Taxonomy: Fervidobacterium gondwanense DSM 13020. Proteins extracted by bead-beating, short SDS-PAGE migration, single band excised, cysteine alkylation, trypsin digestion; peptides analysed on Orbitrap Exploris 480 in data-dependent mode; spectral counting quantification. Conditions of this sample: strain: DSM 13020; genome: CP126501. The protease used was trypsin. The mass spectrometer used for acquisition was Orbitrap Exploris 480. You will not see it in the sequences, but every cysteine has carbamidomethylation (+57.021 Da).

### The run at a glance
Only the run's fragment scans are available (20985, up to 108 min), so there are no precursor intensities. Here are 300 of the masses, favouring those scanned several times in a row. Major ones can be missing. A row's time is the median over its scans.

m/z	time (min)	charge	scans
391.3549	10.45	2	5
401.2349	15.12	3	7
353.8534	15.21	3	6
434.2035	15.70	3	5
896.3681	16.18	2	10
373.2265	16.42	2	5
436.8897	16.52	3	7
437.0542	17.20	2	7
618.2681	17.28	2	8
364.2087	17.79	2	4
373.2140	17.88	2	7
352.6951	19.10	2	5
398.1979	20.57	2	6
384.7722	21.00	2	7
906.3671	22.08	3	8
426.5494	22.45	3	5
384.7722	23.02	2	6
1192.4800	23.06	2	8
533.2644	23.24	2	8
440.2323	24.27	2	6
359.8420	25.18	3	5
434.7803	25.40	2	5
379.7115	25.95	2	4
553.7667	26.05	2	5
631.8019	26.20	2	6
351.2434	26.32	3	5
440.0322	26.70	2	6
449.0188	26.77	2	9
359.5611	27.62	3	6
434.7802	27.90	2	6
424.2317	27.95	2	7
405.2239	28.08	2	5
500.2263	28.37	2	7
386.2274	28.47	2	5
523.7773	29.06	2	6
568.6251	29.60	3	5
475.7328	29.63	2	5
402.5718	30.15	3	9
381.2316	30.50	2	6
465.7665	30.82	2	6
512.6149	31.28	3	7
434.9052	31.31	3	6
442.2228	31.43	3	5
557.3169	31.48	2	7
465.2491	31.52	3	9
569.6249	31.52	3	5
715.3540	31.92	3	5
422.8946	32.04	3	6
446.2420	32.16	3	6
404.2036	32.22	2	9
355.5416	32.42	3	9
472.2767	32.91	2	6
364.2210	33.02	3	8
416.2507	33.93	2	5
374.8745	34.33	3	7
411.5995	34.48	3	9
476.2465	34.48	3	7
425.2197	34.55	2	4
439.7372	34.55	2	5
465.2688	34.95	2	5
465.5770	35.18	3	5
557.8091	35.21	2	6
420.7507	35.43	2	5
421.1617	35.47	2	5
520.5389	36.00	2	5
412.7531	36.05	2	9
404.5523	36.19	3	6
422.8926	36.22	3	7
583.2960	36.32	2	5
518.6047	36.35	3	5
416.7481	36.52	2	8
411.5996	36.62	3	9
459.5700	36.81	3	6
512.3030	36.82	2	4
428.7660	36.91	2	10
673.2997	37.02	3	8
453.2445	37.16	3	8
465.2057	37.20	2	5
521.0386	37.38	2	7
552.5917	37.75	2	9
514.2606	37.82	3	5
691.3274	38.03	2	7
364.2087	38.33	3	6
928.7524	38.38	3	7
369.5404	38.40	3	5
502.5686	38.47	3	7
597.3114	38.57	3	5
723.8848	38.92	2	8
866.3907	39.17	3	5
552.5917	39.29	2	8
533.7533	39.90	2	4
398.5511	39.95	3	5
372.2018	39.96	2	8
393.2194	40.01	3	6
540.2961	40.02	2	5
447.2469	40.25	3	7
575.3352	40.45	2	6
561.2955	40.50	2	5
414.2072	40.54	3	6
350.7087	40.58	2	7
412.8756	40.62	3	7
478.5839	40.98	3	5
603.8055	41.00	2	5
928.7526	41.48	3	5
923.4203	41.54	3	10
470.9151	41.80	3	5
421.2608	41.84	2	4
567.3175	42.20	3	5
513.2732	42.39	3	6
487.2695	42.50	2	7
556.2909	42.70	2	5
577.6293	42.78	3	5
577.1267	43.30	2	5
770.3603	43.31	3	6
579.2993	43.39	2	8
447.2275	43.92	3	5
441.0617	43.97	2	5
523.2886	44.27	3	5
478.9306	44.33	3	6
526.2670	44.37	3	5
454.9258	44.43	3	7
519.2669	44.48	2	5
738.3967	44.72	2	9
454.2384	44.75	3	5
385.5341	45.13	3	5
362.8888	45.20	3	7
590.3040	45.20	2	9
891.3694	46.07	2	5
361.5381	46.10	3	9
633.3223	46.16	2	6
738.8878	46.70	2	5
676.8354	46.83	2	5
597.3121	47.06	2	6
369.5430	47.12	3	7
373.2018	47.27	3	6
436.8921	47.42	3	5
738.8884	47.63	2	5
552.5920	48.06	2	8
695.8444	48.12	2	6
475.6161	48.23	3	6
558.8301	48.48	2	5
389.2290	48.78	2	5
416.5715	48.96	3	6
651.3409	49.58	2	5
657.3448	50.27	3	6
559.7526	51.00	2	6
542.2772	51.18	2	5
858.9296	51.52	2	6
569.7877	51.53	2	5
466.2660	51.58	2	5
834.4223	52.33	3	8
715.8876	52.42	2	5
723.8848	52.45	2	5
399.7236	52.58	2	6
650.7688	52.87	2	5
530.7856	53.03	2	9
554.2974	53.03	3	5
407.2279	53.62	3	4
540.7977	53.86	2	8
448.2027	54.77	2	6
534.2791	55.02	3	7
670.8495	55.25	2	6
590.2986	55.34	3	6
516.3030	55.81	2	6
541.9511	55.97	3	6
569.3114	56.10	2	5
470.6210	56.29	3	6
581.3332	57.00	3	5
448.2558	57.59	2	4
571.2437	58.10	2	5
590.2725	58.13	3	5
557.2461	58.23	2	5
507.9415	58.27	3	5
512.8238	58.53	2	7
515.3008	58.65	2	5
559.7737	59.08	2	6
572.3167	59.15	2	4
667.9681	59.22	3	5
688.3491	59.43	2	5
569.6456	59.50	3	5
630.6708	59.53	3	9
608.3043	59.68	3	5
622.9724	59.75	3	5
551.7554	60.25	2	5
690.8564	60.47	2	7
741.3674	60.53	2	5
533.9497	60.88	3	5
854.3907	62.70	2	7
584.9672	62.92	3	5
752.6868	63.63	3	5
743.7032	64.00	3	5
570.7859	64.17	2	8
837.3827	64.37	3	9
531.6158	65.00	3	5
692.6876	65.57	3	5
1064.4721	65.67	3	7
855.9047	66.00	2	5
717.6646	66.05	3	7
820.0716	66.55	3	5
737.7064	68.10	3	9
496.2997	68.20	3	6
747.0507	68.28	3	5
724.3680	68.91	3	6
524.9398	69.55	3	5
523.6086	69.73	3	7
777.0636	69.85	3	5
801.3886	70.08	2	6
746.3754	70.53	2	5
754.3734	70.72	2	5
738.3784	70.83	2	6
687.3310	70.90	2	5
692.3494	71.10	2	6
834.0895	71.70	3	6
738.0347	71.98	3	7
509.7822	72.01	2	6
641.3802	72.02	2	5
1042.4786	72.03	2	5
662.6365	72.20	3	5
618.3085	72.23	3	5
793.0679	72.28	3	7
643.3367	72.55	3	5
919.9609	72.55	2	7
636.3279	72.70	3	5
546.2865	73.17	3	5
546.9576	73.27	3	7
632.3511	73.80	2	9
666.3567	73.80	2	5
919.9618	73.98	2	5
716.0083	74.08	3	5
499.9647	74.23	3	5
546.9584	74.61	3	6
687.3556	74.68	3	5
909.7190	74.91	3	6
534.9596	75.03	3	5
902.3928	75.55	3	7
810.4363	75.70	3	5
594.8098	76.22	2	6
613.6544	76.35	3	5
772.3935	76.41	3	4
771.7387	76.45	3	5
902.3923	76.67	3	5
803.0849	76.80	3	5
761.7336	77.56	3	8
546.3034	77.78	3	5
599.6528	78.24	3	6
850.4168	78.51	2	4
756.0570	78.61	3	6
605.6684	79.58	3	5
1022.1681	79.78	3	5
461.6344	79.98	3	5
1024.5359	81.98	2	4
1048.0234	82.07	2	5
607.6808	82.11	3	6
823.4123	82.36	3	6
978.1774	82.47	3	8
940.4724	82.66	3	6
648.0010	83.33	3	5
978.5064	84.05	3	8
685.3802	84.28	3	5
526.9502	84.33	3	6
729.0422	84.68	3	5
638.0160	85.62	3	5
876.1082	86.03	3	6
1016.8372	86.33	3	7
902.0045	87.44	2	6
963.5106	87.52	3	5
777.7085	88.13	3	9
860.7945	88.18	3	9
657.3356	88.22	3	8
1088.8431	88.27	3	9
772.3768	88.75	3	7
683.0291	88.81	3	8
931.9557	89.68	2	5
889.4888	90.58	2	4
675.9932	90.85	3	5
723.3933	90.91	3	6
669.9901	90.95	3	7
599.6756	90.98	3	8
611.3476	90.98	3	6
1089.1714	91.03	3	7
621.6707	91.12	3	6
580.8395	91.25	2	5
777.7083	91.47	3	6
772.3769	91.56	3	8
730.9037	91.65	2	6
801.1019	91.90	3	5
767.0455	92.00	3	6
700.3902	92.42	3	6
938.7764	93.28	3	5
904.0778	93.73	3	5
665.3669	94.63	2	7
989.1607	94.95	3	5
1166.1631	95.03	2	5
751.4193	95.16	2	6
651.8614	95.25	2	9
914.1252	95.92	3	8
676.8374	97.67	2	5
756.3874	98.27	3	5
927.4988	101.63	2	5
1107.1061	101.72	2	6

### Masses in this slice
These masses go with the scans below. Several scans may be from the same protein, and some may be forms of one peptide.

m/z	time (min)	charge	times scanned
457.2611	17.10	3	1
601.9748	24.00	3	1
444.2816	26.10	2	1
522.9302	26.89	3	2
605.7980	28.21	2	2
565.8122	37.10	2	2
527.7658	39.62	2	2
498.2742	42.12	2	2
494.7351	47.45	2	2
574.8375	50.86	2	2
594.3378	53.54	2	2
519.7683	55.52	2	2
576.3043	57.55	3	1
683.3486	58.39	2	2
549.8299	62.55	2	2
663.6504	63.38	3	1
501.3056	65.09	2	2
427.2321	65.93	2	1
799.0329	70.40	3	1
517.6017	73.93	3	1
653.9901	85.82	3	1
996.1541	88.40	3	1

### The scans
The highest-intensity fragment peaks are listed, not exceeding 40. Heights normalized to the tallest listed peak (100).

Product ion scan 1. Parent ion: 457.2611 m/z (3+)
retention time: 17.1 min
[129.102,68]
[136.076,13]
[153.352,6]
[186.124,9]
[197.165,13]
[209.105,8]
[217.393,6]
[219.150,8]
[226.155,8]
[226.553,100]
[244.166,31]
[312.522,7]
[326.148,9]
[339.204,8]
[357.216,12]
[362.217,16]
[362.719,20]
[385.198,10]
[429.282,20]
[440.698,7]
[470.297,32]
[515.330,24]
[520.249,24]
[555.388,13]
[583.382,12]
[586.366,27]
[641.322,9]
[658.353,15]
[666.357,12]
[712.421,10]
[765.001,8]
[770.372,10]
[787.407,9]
Annotated peaks: 129.10 = y1-H2O, 226.16 = y2-H2O, 244.17 = y2, 339.20 = b3-H2O, 357.22 = b3, 385.20 = y7-H2O++, 429.28 = y4, 470.30 = b4, 555.39 = a5, 583.38 = b5, 641.32 = y6-NH3, 658.35 = y6, 712.42 = b6, 770.37 = y7-NH3
Putative peptide: KVEIIENDGKPK
Probability correct: 99%
From: Glucose-1-phosphate thymidylyltransferase (SAMN02745226_01612, A0A1M7T6P6)

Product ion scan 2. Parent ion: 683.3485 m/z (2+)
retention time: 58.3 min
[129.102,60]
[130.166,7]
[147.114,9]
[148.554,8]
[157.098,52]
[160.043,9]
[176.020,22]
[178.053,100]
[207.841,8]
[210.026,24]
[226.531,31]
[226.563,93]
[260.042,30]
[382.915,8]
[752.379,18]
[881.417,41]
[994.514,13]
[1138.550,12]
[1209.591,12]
Annotated peaks: 129.10 = a2, 147.11 = y1, 157.10 = b2, 752.38 = y6, 881.42 = y7, 994.51 = y8, 1138.55 = y10, 1209.59 = y11
Putative peptide: GVAGSIEYDDVIK
Probability correct: 99%
From: pullulanase (SAMN02745226_01918, A0A1M7TEW2)

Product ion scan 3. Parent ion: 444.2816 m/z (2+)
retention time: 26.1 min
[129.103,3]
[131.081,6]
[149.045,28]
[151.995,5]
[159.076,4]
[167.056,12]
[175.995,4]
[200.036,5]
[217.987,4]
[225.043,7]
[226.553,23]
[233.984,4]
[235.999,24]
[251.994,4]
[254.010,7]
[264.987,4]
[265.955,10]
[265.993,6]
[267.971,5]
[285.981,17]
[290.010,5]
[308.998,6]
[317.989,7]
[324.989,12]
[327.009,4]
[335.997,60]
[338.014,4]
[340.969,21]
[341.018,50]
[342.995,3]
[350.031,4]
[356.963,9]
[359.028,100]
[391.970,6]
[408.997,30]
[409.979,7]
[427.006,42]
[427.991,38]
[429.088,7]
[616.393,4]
Annotated peaks: none
Putative peptide: no confident match

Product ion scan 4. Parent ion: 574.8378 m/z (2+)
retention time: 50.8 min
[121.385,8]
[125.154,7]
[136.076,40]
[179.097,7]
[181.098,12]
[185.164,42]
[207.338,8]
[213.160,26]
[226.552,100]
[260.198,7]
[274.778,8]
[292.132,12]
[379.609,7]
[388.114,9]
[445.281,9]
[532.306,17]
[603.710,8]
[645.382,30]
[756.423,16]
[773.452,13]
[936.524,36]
Annotated peaks: 136.08 = Imm-Y, 185.16 = a2, 213.16 = b2, 260.20 = y2, 292.13 = internal YQ, 445.28 = y4, 532.31 = y5, 645.38 = y6, 756.42 = y7-NH3, 773.45 = y7, 936.52 = y8
Putative peptide: VLYQLSGQIK
Probability correct: 99%
From: pullulanase (SAMN02745226_01918, A0A1M7TEW2)

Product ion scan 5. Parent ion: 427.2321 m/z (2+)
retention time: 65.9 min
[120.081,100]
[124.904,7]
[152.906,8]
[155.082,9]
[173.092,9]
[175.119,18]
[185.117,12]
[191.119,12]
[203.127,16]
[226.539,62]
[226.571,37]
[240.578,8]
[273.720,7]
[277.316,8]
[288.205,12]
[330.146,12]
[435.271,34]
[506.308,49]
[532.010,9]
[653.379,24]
Annotated peaks: 120.08 = Imm-F, 173.09 = a2, 175.12 = y1, 288.21 = y2, 330.15 = b3-H2O, 435.27 = y3, 506.31 = y4, 653.38 = y5
Putative peptide: EAFAFLR
Probability correct: 99%
From: Carbohydrate ABC transporter substrate-binding protein, CUT1 family (SAMN02745226_02043, A0A1M7TIH5)

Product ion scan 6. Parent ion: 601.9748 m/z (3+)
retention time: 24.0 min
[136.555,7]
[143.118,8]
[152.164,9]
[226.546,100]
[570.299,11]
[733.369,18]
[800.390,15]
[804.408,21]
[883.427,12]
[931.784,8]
Annotated peaks: 570.30 = b5, 733.37 = y6, 800.39 = b7, 804.41 = y7, 883.43 = b8-H2O
Putative peptide: RGEVQTETVAVETQEK
Probability correct: 90%
From: Carbohydrate ABC transporter substrate-binding protein, CUT1 family (SAMN02745226_02043, A0A1M7TIH5)

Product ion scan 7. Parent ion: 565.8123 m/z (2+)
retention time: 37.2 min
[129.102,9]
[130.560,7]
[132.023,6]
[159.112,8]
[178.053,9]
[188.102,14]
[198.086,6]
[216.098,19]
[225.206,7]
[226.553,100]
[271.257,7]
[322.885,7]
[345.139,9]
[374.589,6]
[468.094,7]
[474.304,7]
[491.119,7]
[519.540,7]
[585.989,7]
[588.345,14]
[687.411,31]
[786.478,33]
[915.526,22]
Annotated peaks: 188.10 = a2, 198.09 = b2-H2O, 216.10 = b2, 345.14 = b3, 474.30 = y4, 588.35 = y5, 687.41 = y6, 786.48 = y7, 915.53 = y8
Putative peptide: NTEVVNSVIR
Probability correct: 99%
From: Glucose-1-phosphate thymidylyltransferase (SAMN02745226_01612, A0A1M7T6P6)

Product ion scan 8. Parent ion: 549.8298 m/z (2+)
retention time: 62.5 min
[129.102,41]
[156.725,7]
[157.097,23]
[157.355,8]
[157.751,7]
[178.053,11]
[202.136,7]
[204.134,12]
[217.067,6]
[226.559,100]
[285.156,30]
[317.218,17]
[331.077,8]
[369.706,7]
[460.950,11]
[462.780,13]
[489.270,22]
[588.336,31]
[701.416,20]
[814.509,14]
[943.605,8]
Annotated peaks: 129.10 = a2, 157.10 = b2, 204.13 = y2, 285.16 = b3, 317.22 = y3, 462.78 = y9-H2O++, 489.27 = y5, 588.34 = y6, 701.42 = y7, 814.51 = y8
Putative peptide: GVQIIVGDLGK
Probability correct: 99%
From: Glucose-1-phosphate thymidylyltransferase (SAMN02745226_01612, A0A1M7T6P6)

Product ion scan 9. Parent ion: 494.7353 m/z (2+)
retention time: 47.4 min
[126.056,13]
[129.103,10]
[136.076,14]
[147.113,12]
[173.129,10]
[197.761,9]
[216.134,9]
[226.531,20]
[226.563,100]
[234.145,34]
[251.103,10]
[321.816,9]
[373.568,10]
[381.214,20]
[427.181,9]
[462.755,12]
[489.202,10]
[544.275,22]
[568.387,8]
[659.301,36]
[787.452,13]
Annotated peaks: 129.10 = y1-H2O, 136.08 = Imm-Y, 147.11 = y1, 216.13 = y2-H2O, 234.15 = y2, 381.21 = y3, 427.18 = b4-H2O, 544.28 = y4, 659.30 = y5
Putative peptide: ESLDYFSK
Probability correct: 99%
From: pullulanase (SAMN02745226_01918, A0A1M7TEW2)

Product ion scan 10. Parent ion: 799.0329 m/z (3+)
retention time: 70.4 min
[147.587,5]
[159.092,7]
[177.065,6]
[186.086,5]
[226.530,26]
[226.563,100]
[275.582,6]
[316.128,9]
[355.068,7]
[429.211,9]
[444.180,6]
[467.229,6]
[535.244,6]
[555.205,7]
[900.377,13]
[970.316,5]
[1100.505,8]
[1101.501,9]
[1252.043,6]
Annotated peaks: 467.23 = y3, 900.38 = y7, 1100.51 = y9, 1101.50 = y9 isotope
Putative peptide: KFDENSYNSPISINGFDYER
Probability correct: 60%
From: pullulanase (SAMN02745226_01918, A0A1M7TEW2), if the peptide is right

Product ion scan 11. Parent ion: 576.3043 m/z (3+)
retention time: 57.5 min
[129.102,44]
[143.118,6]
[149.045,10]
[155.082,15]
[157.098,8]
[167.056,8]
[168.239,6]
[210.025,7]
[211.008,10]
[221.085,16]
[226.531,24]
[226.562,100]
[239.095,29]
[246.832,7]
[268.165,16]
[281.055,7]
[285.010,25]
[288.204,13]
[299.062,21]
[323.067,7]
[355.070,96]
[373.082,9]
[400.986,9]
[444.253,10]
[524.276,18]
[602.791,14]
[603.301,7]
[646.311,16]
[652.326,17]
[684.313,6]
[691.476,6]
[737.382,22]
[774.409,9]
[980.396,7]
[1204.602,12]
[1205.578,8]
Annotated peaks: 129.10 = a2, 157.10 = b2, 268.17 = internal PGL, 288.20 = y2, 444.25 = y7++, 524.28 = y14+++, 602.79 = y10++, 646.31 = y5, 652.33 = y11++, 737.38 = y13++, 774.41 = y6, 1204.60 = y10
Putative peptide: GVPGLVSDDLKNDELR
Probability correct: 99%
From: Carbohydrate ABC transporter substrate-binding protein, CUT1 family (SAMN02745226_02043, A0A1M7TIH5)

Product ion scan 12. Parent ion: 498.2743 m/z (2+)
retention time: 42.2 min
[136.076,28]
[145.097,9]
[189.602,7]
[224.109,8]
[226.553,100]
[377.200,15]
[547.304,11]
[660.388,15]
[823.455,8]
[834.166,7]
Annotated peaks: 136.08 = Imm-Y, 145.10 = a2, 377.20 = y3, 547.30 = y5, 660.39 = y6, 823.46 = y7
Putative peptide: ATYLGLTEK
Probability correct: 99%
From: pullulanase (SAMN02745226_01918, A0A1M7TEW2)

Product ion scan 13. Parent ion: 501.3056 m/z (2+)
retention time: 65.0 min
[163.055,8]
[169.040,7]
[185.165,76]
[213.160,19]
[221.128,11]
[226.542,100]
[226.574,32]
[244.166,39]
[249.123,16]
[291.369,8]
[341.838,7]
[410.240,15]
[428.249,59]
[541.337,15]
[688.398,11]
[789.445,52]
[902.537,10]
Annotated peaks: 185.17 = a2, 213.16 = b2, 221.13 = internal TF-CO, 244.17 = y2, 249.12 = internal TF, 410.24 = y4-H2O, 428.25 = y4, 541.34 = y5, 688.40 = y6, 789.45 = y7, 902.54 = y8
Putative peptide: VLTFLPSPK
Probability correct: 99%
From: pullulanase (SAMN02745226_01918, A0A1M7TEW2)

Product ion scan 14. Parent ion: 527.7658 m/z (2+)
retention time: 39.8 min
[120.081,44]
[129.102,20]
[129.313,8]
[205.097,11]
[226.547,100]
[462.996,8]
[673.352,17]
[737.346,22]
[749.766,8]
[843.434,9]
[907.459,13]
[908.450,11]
Annotated peaks: 120.08 = Imm-F, 129.10 = y1-H2O, 205.10 = b2, 673.35 = y7-CH4SO, 737.35 = y7, 907.46 = y9
Putative peptide: FGIAVM(ox)EGSK
Probability correct: 90%
From: Glucose-1-phosphate thymidylyltransferase (SAMN02745226_01612, A0A1M7T6P6)

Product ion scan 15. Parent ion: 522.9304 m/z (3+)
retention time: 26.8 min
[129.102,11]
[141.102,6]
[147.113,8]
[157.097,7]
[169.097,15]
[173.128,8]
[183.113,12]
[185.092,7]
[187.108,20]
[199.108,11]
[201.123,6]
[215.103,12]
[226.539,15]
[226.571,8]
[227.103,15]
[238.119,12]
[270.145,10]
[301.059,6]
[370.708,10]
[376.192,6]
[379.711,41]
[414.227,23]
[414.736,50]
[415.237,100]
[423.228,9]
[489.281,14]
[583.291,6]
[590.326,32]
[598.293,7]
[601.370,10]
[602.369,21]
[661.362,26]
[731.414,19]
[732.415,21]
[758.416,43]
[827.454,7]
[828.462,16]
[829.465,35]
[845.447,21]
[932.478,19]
Annotated peaks: 129.10 = y1-H2O, 147.11 = y1, 583.29 = y10++, 598.29 = y5
Putative peptide: DTGKPEDLIEANHK
Probability correct: 60%
From: Glucose-1-phosphate thymidylyltransferase (SAMN02745226_01612, A0A1M7T6P6), if the peptide is right
Probably co-isolated: LSSPATLNSR/2 at m/z 523.29, with 201.12 = b2, 376.19 = y3, 489.28 = y4, 590.33 = y5, 661.36 = y6, 758.42 = y7, 845.45 = y8, 932.48 = y9

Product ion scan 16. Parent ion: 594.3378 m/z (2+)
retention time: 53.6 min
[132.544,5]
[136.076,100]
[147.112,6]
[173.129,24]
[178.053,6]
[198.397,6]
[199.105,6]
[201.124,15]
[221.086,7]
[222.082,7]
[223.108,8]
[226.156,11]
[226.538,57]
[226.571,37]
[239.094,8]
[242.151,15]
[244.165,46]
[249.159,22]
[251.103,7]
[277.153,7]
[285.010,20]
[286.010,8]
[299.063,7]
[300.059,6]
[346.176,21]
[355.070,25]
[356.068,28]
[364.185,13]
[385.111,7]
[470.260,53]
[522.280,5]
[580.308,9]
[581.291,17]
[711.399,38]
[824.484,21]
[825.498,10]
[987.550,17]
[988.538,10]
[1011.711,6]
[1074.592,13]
Annotated peaks: 136.08 = Imm-Y, 147.11 = y1, 173.13 = a2, 201.12 = b2, 223.11 = internal SY-CO, 226.16 = y2-H2O, 242.15 = internal LQ, 244.17 = y2, 249.16 = internal YI-CO, 251.10 = internal SY, 277.15 = internal YI, 346.18 = b3-H2O, 364.19 = b3, 470.26 = y4, 580.31 = y5-H2O, 581.29 = y5-NH3, 711.40 = y6, 824.48 = y7, 987.55 = y8, 1074.59 = y9
Putative peptide: LSYILQPEPK
Probability correct: 99%
From: Glucose-1-phosphate thymidylyltransferase (SAMN02745226_01612, A0A1M7T6P6)

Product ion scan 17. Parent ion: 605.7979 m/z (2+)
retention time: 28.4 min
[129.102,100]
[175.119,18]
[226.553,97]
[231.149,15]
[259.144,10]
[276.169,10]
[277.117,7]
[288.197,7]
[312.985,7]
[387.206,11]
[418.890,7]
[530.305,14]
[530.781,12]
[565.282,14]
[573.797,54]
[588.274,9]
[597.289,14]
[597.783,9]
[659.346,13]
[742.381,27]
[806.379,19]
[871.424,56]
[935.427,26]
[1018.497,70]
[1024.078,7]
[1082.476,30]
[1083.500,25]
Annotated peaks: none
Putative peptide: unidentified

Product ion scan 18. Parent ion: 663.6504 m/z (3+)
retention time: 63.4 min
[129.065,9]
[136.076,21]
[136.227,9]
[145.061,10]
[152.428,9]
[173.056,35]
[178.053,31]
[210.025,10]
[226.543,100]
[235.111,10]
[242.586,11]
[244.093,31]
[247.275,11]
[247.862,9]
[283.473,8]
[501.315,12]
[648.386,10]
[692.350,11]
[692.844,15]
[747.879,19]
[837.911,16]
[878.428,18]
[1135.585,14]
Annotated peaks: 129.07 = internal GA, 136.08 = Imm-Y, 145.06 = a2, 173.06 = b2, 244.09 = b3, 501.32 = y5, 648.39 = y6, 692.35 = y12++, 837.91 = y14++, 878.43 = y8, 1135.59 = y10
Putative peptide: DGAAYQFTEKDDFGVVAR
Probability correct: 90%
From: pullulanase (SAMN02745226_01918, A0A1M7TEW2)

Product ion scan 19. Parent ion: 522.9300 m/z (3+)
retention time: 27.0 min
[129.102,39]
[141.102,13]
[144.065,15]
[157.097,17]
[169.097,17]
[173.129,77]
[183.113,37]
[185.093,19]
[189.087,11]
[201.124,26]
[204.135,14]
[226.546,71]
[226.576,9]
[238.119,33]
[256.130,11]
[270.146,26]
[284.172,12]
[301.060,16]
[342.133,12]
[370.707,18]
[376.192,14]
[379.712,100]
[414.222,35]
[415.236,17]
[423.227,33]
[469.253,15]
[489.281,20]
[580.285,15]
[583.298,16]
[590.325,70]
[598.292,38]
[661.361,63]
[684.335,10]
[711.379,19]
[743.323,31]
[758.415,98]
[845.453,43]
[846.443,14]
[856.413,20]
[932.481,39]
Annotated peaks: 129.10 = y1-H2O, 189.09 = a2, 284.17 = y2, 469.25 = y4, 580.29 = y5-H2O, 583.30 = y10++, 598.29 = y5, 711.38 = y6, 743.32 = b7, 856.41 = b8
Putative peptide: DTGKPEDLIEANHK
Probability correct: 90%
From: Glucose-1-phosphate thymidylyltransferase (SAMN02745226_01612, A0A1M7T6P6)
Probably co-isolated: LSSPATLNSR/2 at m/z 523.29, with 201.12 = b2, 376.19 = y3, 489.28 = y4, 590.33 = y5, 661.36 = y6, 758.42 = y7, 845.45 = y8, 932.48 = y9

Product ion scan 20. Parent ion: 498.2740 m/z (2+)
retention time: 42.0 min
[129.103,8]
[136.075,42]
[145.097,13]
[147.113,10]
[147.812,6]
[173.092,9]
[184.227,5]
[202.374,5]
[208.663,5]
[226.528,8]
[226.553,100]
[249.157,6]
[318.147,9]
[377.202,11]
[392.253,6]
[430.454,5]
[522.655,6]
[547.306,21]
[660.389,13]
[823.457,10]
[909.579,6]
The same precursor as scan 12 and at about the same time. The peaks in common include scan 12's y3, y5, y6 and y7.
Annotated peaks: 129.10 = y1-H2O, 136.08 = Imm-Y, 145.10 = a2, 147.11 = y1, 173.09 = b2, 318.15 = b3-H2O, 377.20 = y3, 547.31 = y5, 660.39 = y6, 823.46 = y7
Putative peptide: ATYLGLTEK
Probability correct: 99%
From: pullulanase (SAMN02745226_01918, A0A1M7TEW2)

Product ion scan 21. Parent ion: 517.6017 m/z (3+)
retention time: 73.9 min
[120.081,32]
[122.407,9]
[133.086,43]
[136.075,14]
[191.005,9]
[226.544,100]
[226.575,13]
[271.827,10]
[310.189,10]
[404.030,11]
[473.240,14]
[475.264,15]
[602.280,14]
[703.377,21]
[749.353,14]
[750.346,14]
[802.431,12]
Annotated peaks: 120.08 = Imm-F, 136.08 = Imm-Y, 310.19 = b3-H2O, 473.24 = y3, 475.26 = b4, 602.28 = y4, 703.38 = b6, 749.35 = y5, 802.43 = b7
Putative peptide: KAQFIDVFEYYK
Probability correct: 90%
From: pullulanase (SAMN02745226_01918, A0A1M7TEW2)

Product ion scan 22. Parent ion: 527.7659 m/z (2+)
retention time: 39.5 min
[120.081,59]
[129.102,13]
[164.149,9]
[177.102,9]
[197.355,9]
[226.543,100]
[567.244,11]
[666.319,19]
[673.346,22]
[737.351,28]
Annotated peaks: 120.08 = Imm-F, 129.10 = y1-H2O, 177.10 = a2, 567.24 = y5, 666.32 = y6, 737.35 = y7
Putative peptide: FGIAVM(ox)EGSK
Probability correct: 90%
From: Glucose-1-phosphate thymidylyltransferase (SAMN02745226_01612, A0A1M7T6P6)

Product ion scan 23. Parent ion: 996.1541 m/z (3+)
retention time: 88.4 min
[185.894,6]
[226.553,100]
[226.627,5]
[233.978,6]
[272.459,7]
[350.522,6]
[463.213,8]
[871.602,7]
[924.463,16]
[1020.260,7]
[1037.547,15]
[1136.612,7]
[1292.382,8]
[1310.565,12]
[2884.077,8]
Annotated peaks: 463.21 = y5, 924.46 = b9, 1037.55 = b10, 1136.61 = b11, 1310.57 = y12
Putative peptide: SVGIHEIGMIVSPENINDFQETLGDGSK
Probability correct: 60%
From: Glucose-1-phosphate thymidylyltransferase (SAMN02745226_01612, A0A1M7T6P6), if the peptide is right

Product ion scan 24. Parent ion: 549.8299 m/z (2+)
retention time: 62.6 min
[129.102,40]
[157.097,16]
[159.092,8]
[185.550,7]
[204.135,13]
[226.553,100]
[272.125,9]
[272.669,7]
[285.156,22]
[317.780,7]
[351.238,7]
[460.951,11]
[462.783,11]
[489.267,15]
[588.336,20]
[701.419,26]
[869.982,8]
Same precursor as scan 8 and at about the same time. Recurring here: that scan's b2, b3, y2, y5, y6 and y7.
Annotated peaks: 129.10 = a2, 157.10 = b2, 204.14 = y2, 272.13 = internal VGD, 285.16 = b3, 462.78 = y9-H2O++, 489.27 = y5, 588.34 = y6, 701.42 = y7
Putative peptide: GVQIIVGDLGK
Probability correct: 99%
From: Glucose-1-phosphate thymidylyltransferase (SAMN02745226_01612, A0A1M7T6P6)

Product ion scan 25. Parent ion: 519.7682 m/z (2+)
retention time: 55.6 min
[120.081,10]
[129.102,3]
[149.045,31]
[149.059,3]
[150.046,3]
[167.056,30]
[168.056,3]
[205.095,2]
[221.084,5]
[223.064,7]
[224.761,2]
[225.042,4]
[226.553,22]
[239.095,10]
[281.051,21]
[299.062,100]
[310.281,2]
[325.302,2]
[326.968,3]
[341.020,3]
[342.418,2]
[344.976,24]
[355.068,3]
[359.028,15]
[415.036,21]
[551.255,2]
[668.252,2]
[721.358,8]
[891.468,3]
Compared with scan 14, the neutral mass is about 16.00 Da lighter. The peaks in common include scan 14's b2. Moved by the same mass: that scan's y7 to 721.36, y9 to 891.47.
Annotated peaks: 120.08 = Imm-F, 129.10 = y1-H2O, 205.10 = b2, 551.26 = y5, 721.36 = y7, 891.47 = y9
Putative peptide: FGIAVMEGSK
Probability correct: 90%
From: Glucose-1-phosphate thymidylyltransferase (SAMN02745226_01612, A0A1M7T6P6)

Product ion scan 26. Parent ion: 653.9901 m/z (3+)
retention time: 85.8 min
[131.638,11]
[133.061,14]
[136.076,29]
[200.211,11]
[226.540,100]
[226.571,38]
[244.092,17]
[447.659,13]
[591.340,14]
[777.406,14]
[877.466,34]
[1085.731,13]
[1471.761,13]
Annotated peaks: 136.08 = Imm-Y, 244.09 = b2, 591.34 = y5, 777.41 = y14++, 877.47 = y8
Putative peptide: DQYTVEAYLTGQIETTK
Probability correct: 90%
From: pullulanase (SAMN02745226_01918, A0A1M7TEW2)

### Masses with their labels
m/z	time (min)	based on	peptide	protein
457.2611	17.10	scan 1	KVEIIENDGKPK	Glucose-1-phosphate thymidylyltransferase (A0A1M7T6P6)
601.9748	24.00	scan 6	RGEVQTETVAVETQEK	Carbohydrate ABC transporter substrate-binding protein, CUT1 family (A0A1M7TIH5)
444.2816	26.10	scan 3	unknown	-
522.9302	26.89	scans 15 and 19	DTGKPEDLIEANHK	Glucose-1-phosphate thymidylyltransferase (A0A1M7T6P6)
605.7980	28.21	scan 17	unknown	-
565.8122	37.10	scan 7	NTEVVNSVIR	Glucose-1-phosphate thymidylyltransferase (A0A1M7T6P6)
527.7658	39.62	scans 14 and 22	FGIAVM(ox)EGSK	Glucose-1-phosphate thymidylyltransferase (A0A1M7T6P6)
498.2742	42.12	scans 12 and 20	ATYLGLTEK	pullulanase (A0A1M7TEW2)
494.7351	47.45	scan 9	ESLDYFSK	pullulanase (A0A1M7TEW2)
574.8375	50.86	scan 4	VLYQLSGQIK	pullulanase (A0A1M7TEW2)
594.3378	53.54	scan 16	LSYILQPEPK	Glucose-1-phosphate thymidylyltransferase (A0A1M7T6P6)
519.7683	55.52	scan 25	FGIAVMEGSK	Glucose-1-phosphate thymidylyltransferase (A0A1M7T6P6)
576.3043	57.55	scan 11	GVPGLVSDDLKNDELR	Carbohydrate ABC transporter substrate-binding protein, CUT1 family (A0A1M7TIH5)
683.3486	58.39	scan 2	GVAGSIEYDDVIK	pullulanase (A0A1M7TEW2)
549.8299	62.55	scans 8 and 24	GVQIIVGDLGK	Glucose-1-phosphate thymidylyltransferase (A0A1M7T6P6)
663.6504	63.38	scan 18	DGAAYQFTEKDDFGVVAR	pullulanase (A0A1M7TEW2)
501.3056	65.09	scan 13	VLTFLPSPK	pullulanase (A0A1M7TEW2)
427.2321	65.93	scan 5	EAFAFLR	Carbohydrate ABC transporter substrate-binding protein, CUT1 family (A0A1M7TIH5)
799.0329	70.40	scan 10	KFDENSYNSPISINGFDYER (uncertain)	pullulanase (A0A1M7TEW2), if the peptide is right
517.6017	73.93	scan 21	KAQFIDVFEYYK	pullulanase (A0A1M7TEW2)
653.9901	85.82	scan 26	DQYTVEAYLTGQIETTK	pullulanase (A0A1M7TEW2)
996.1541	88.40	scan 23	SVGIHEIGMIVSPENINDFQETLGDGSK (uncertain)	Glucose-1-phosphate thymidylyltransferase (A0A1M7T6P6), if the peptide is right

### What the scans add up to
- Scans 1, 7, 8, 14, 16, 19, 22, 24 and 25: 6 peptides of Glucose-1-phosphate thymidylyltransferase (SAMN02745226_01612, A0A1M7T6P6). These scans cover residues 75-84, 143-152, 221-234, 264-273 and 332-354 of its 359 residues. Scans 15 and 23 may belong here too.
- Scans 2, 4, 9, 12, 13, 18, 20, 21 and 26: 8 peptides of pullulanase (SAMN02745226_01918, A0A1M7TEW2). These scans cover residues 51-68, 134-150, 298-305, 363-371, 622-634, 727-738, 761-769 and 819-828 of its 839 residues. Scan 10 may belong here too.
- Scans 5, 6 and 11: 3 peptides of Carbohydrate ABC transporter substrate-binding protein, CUT1 family (SAMN02745226_02043, A0A1M7TIH5). These scans cover residues 229-244, 321-327 and 418-433 of its 466 residues.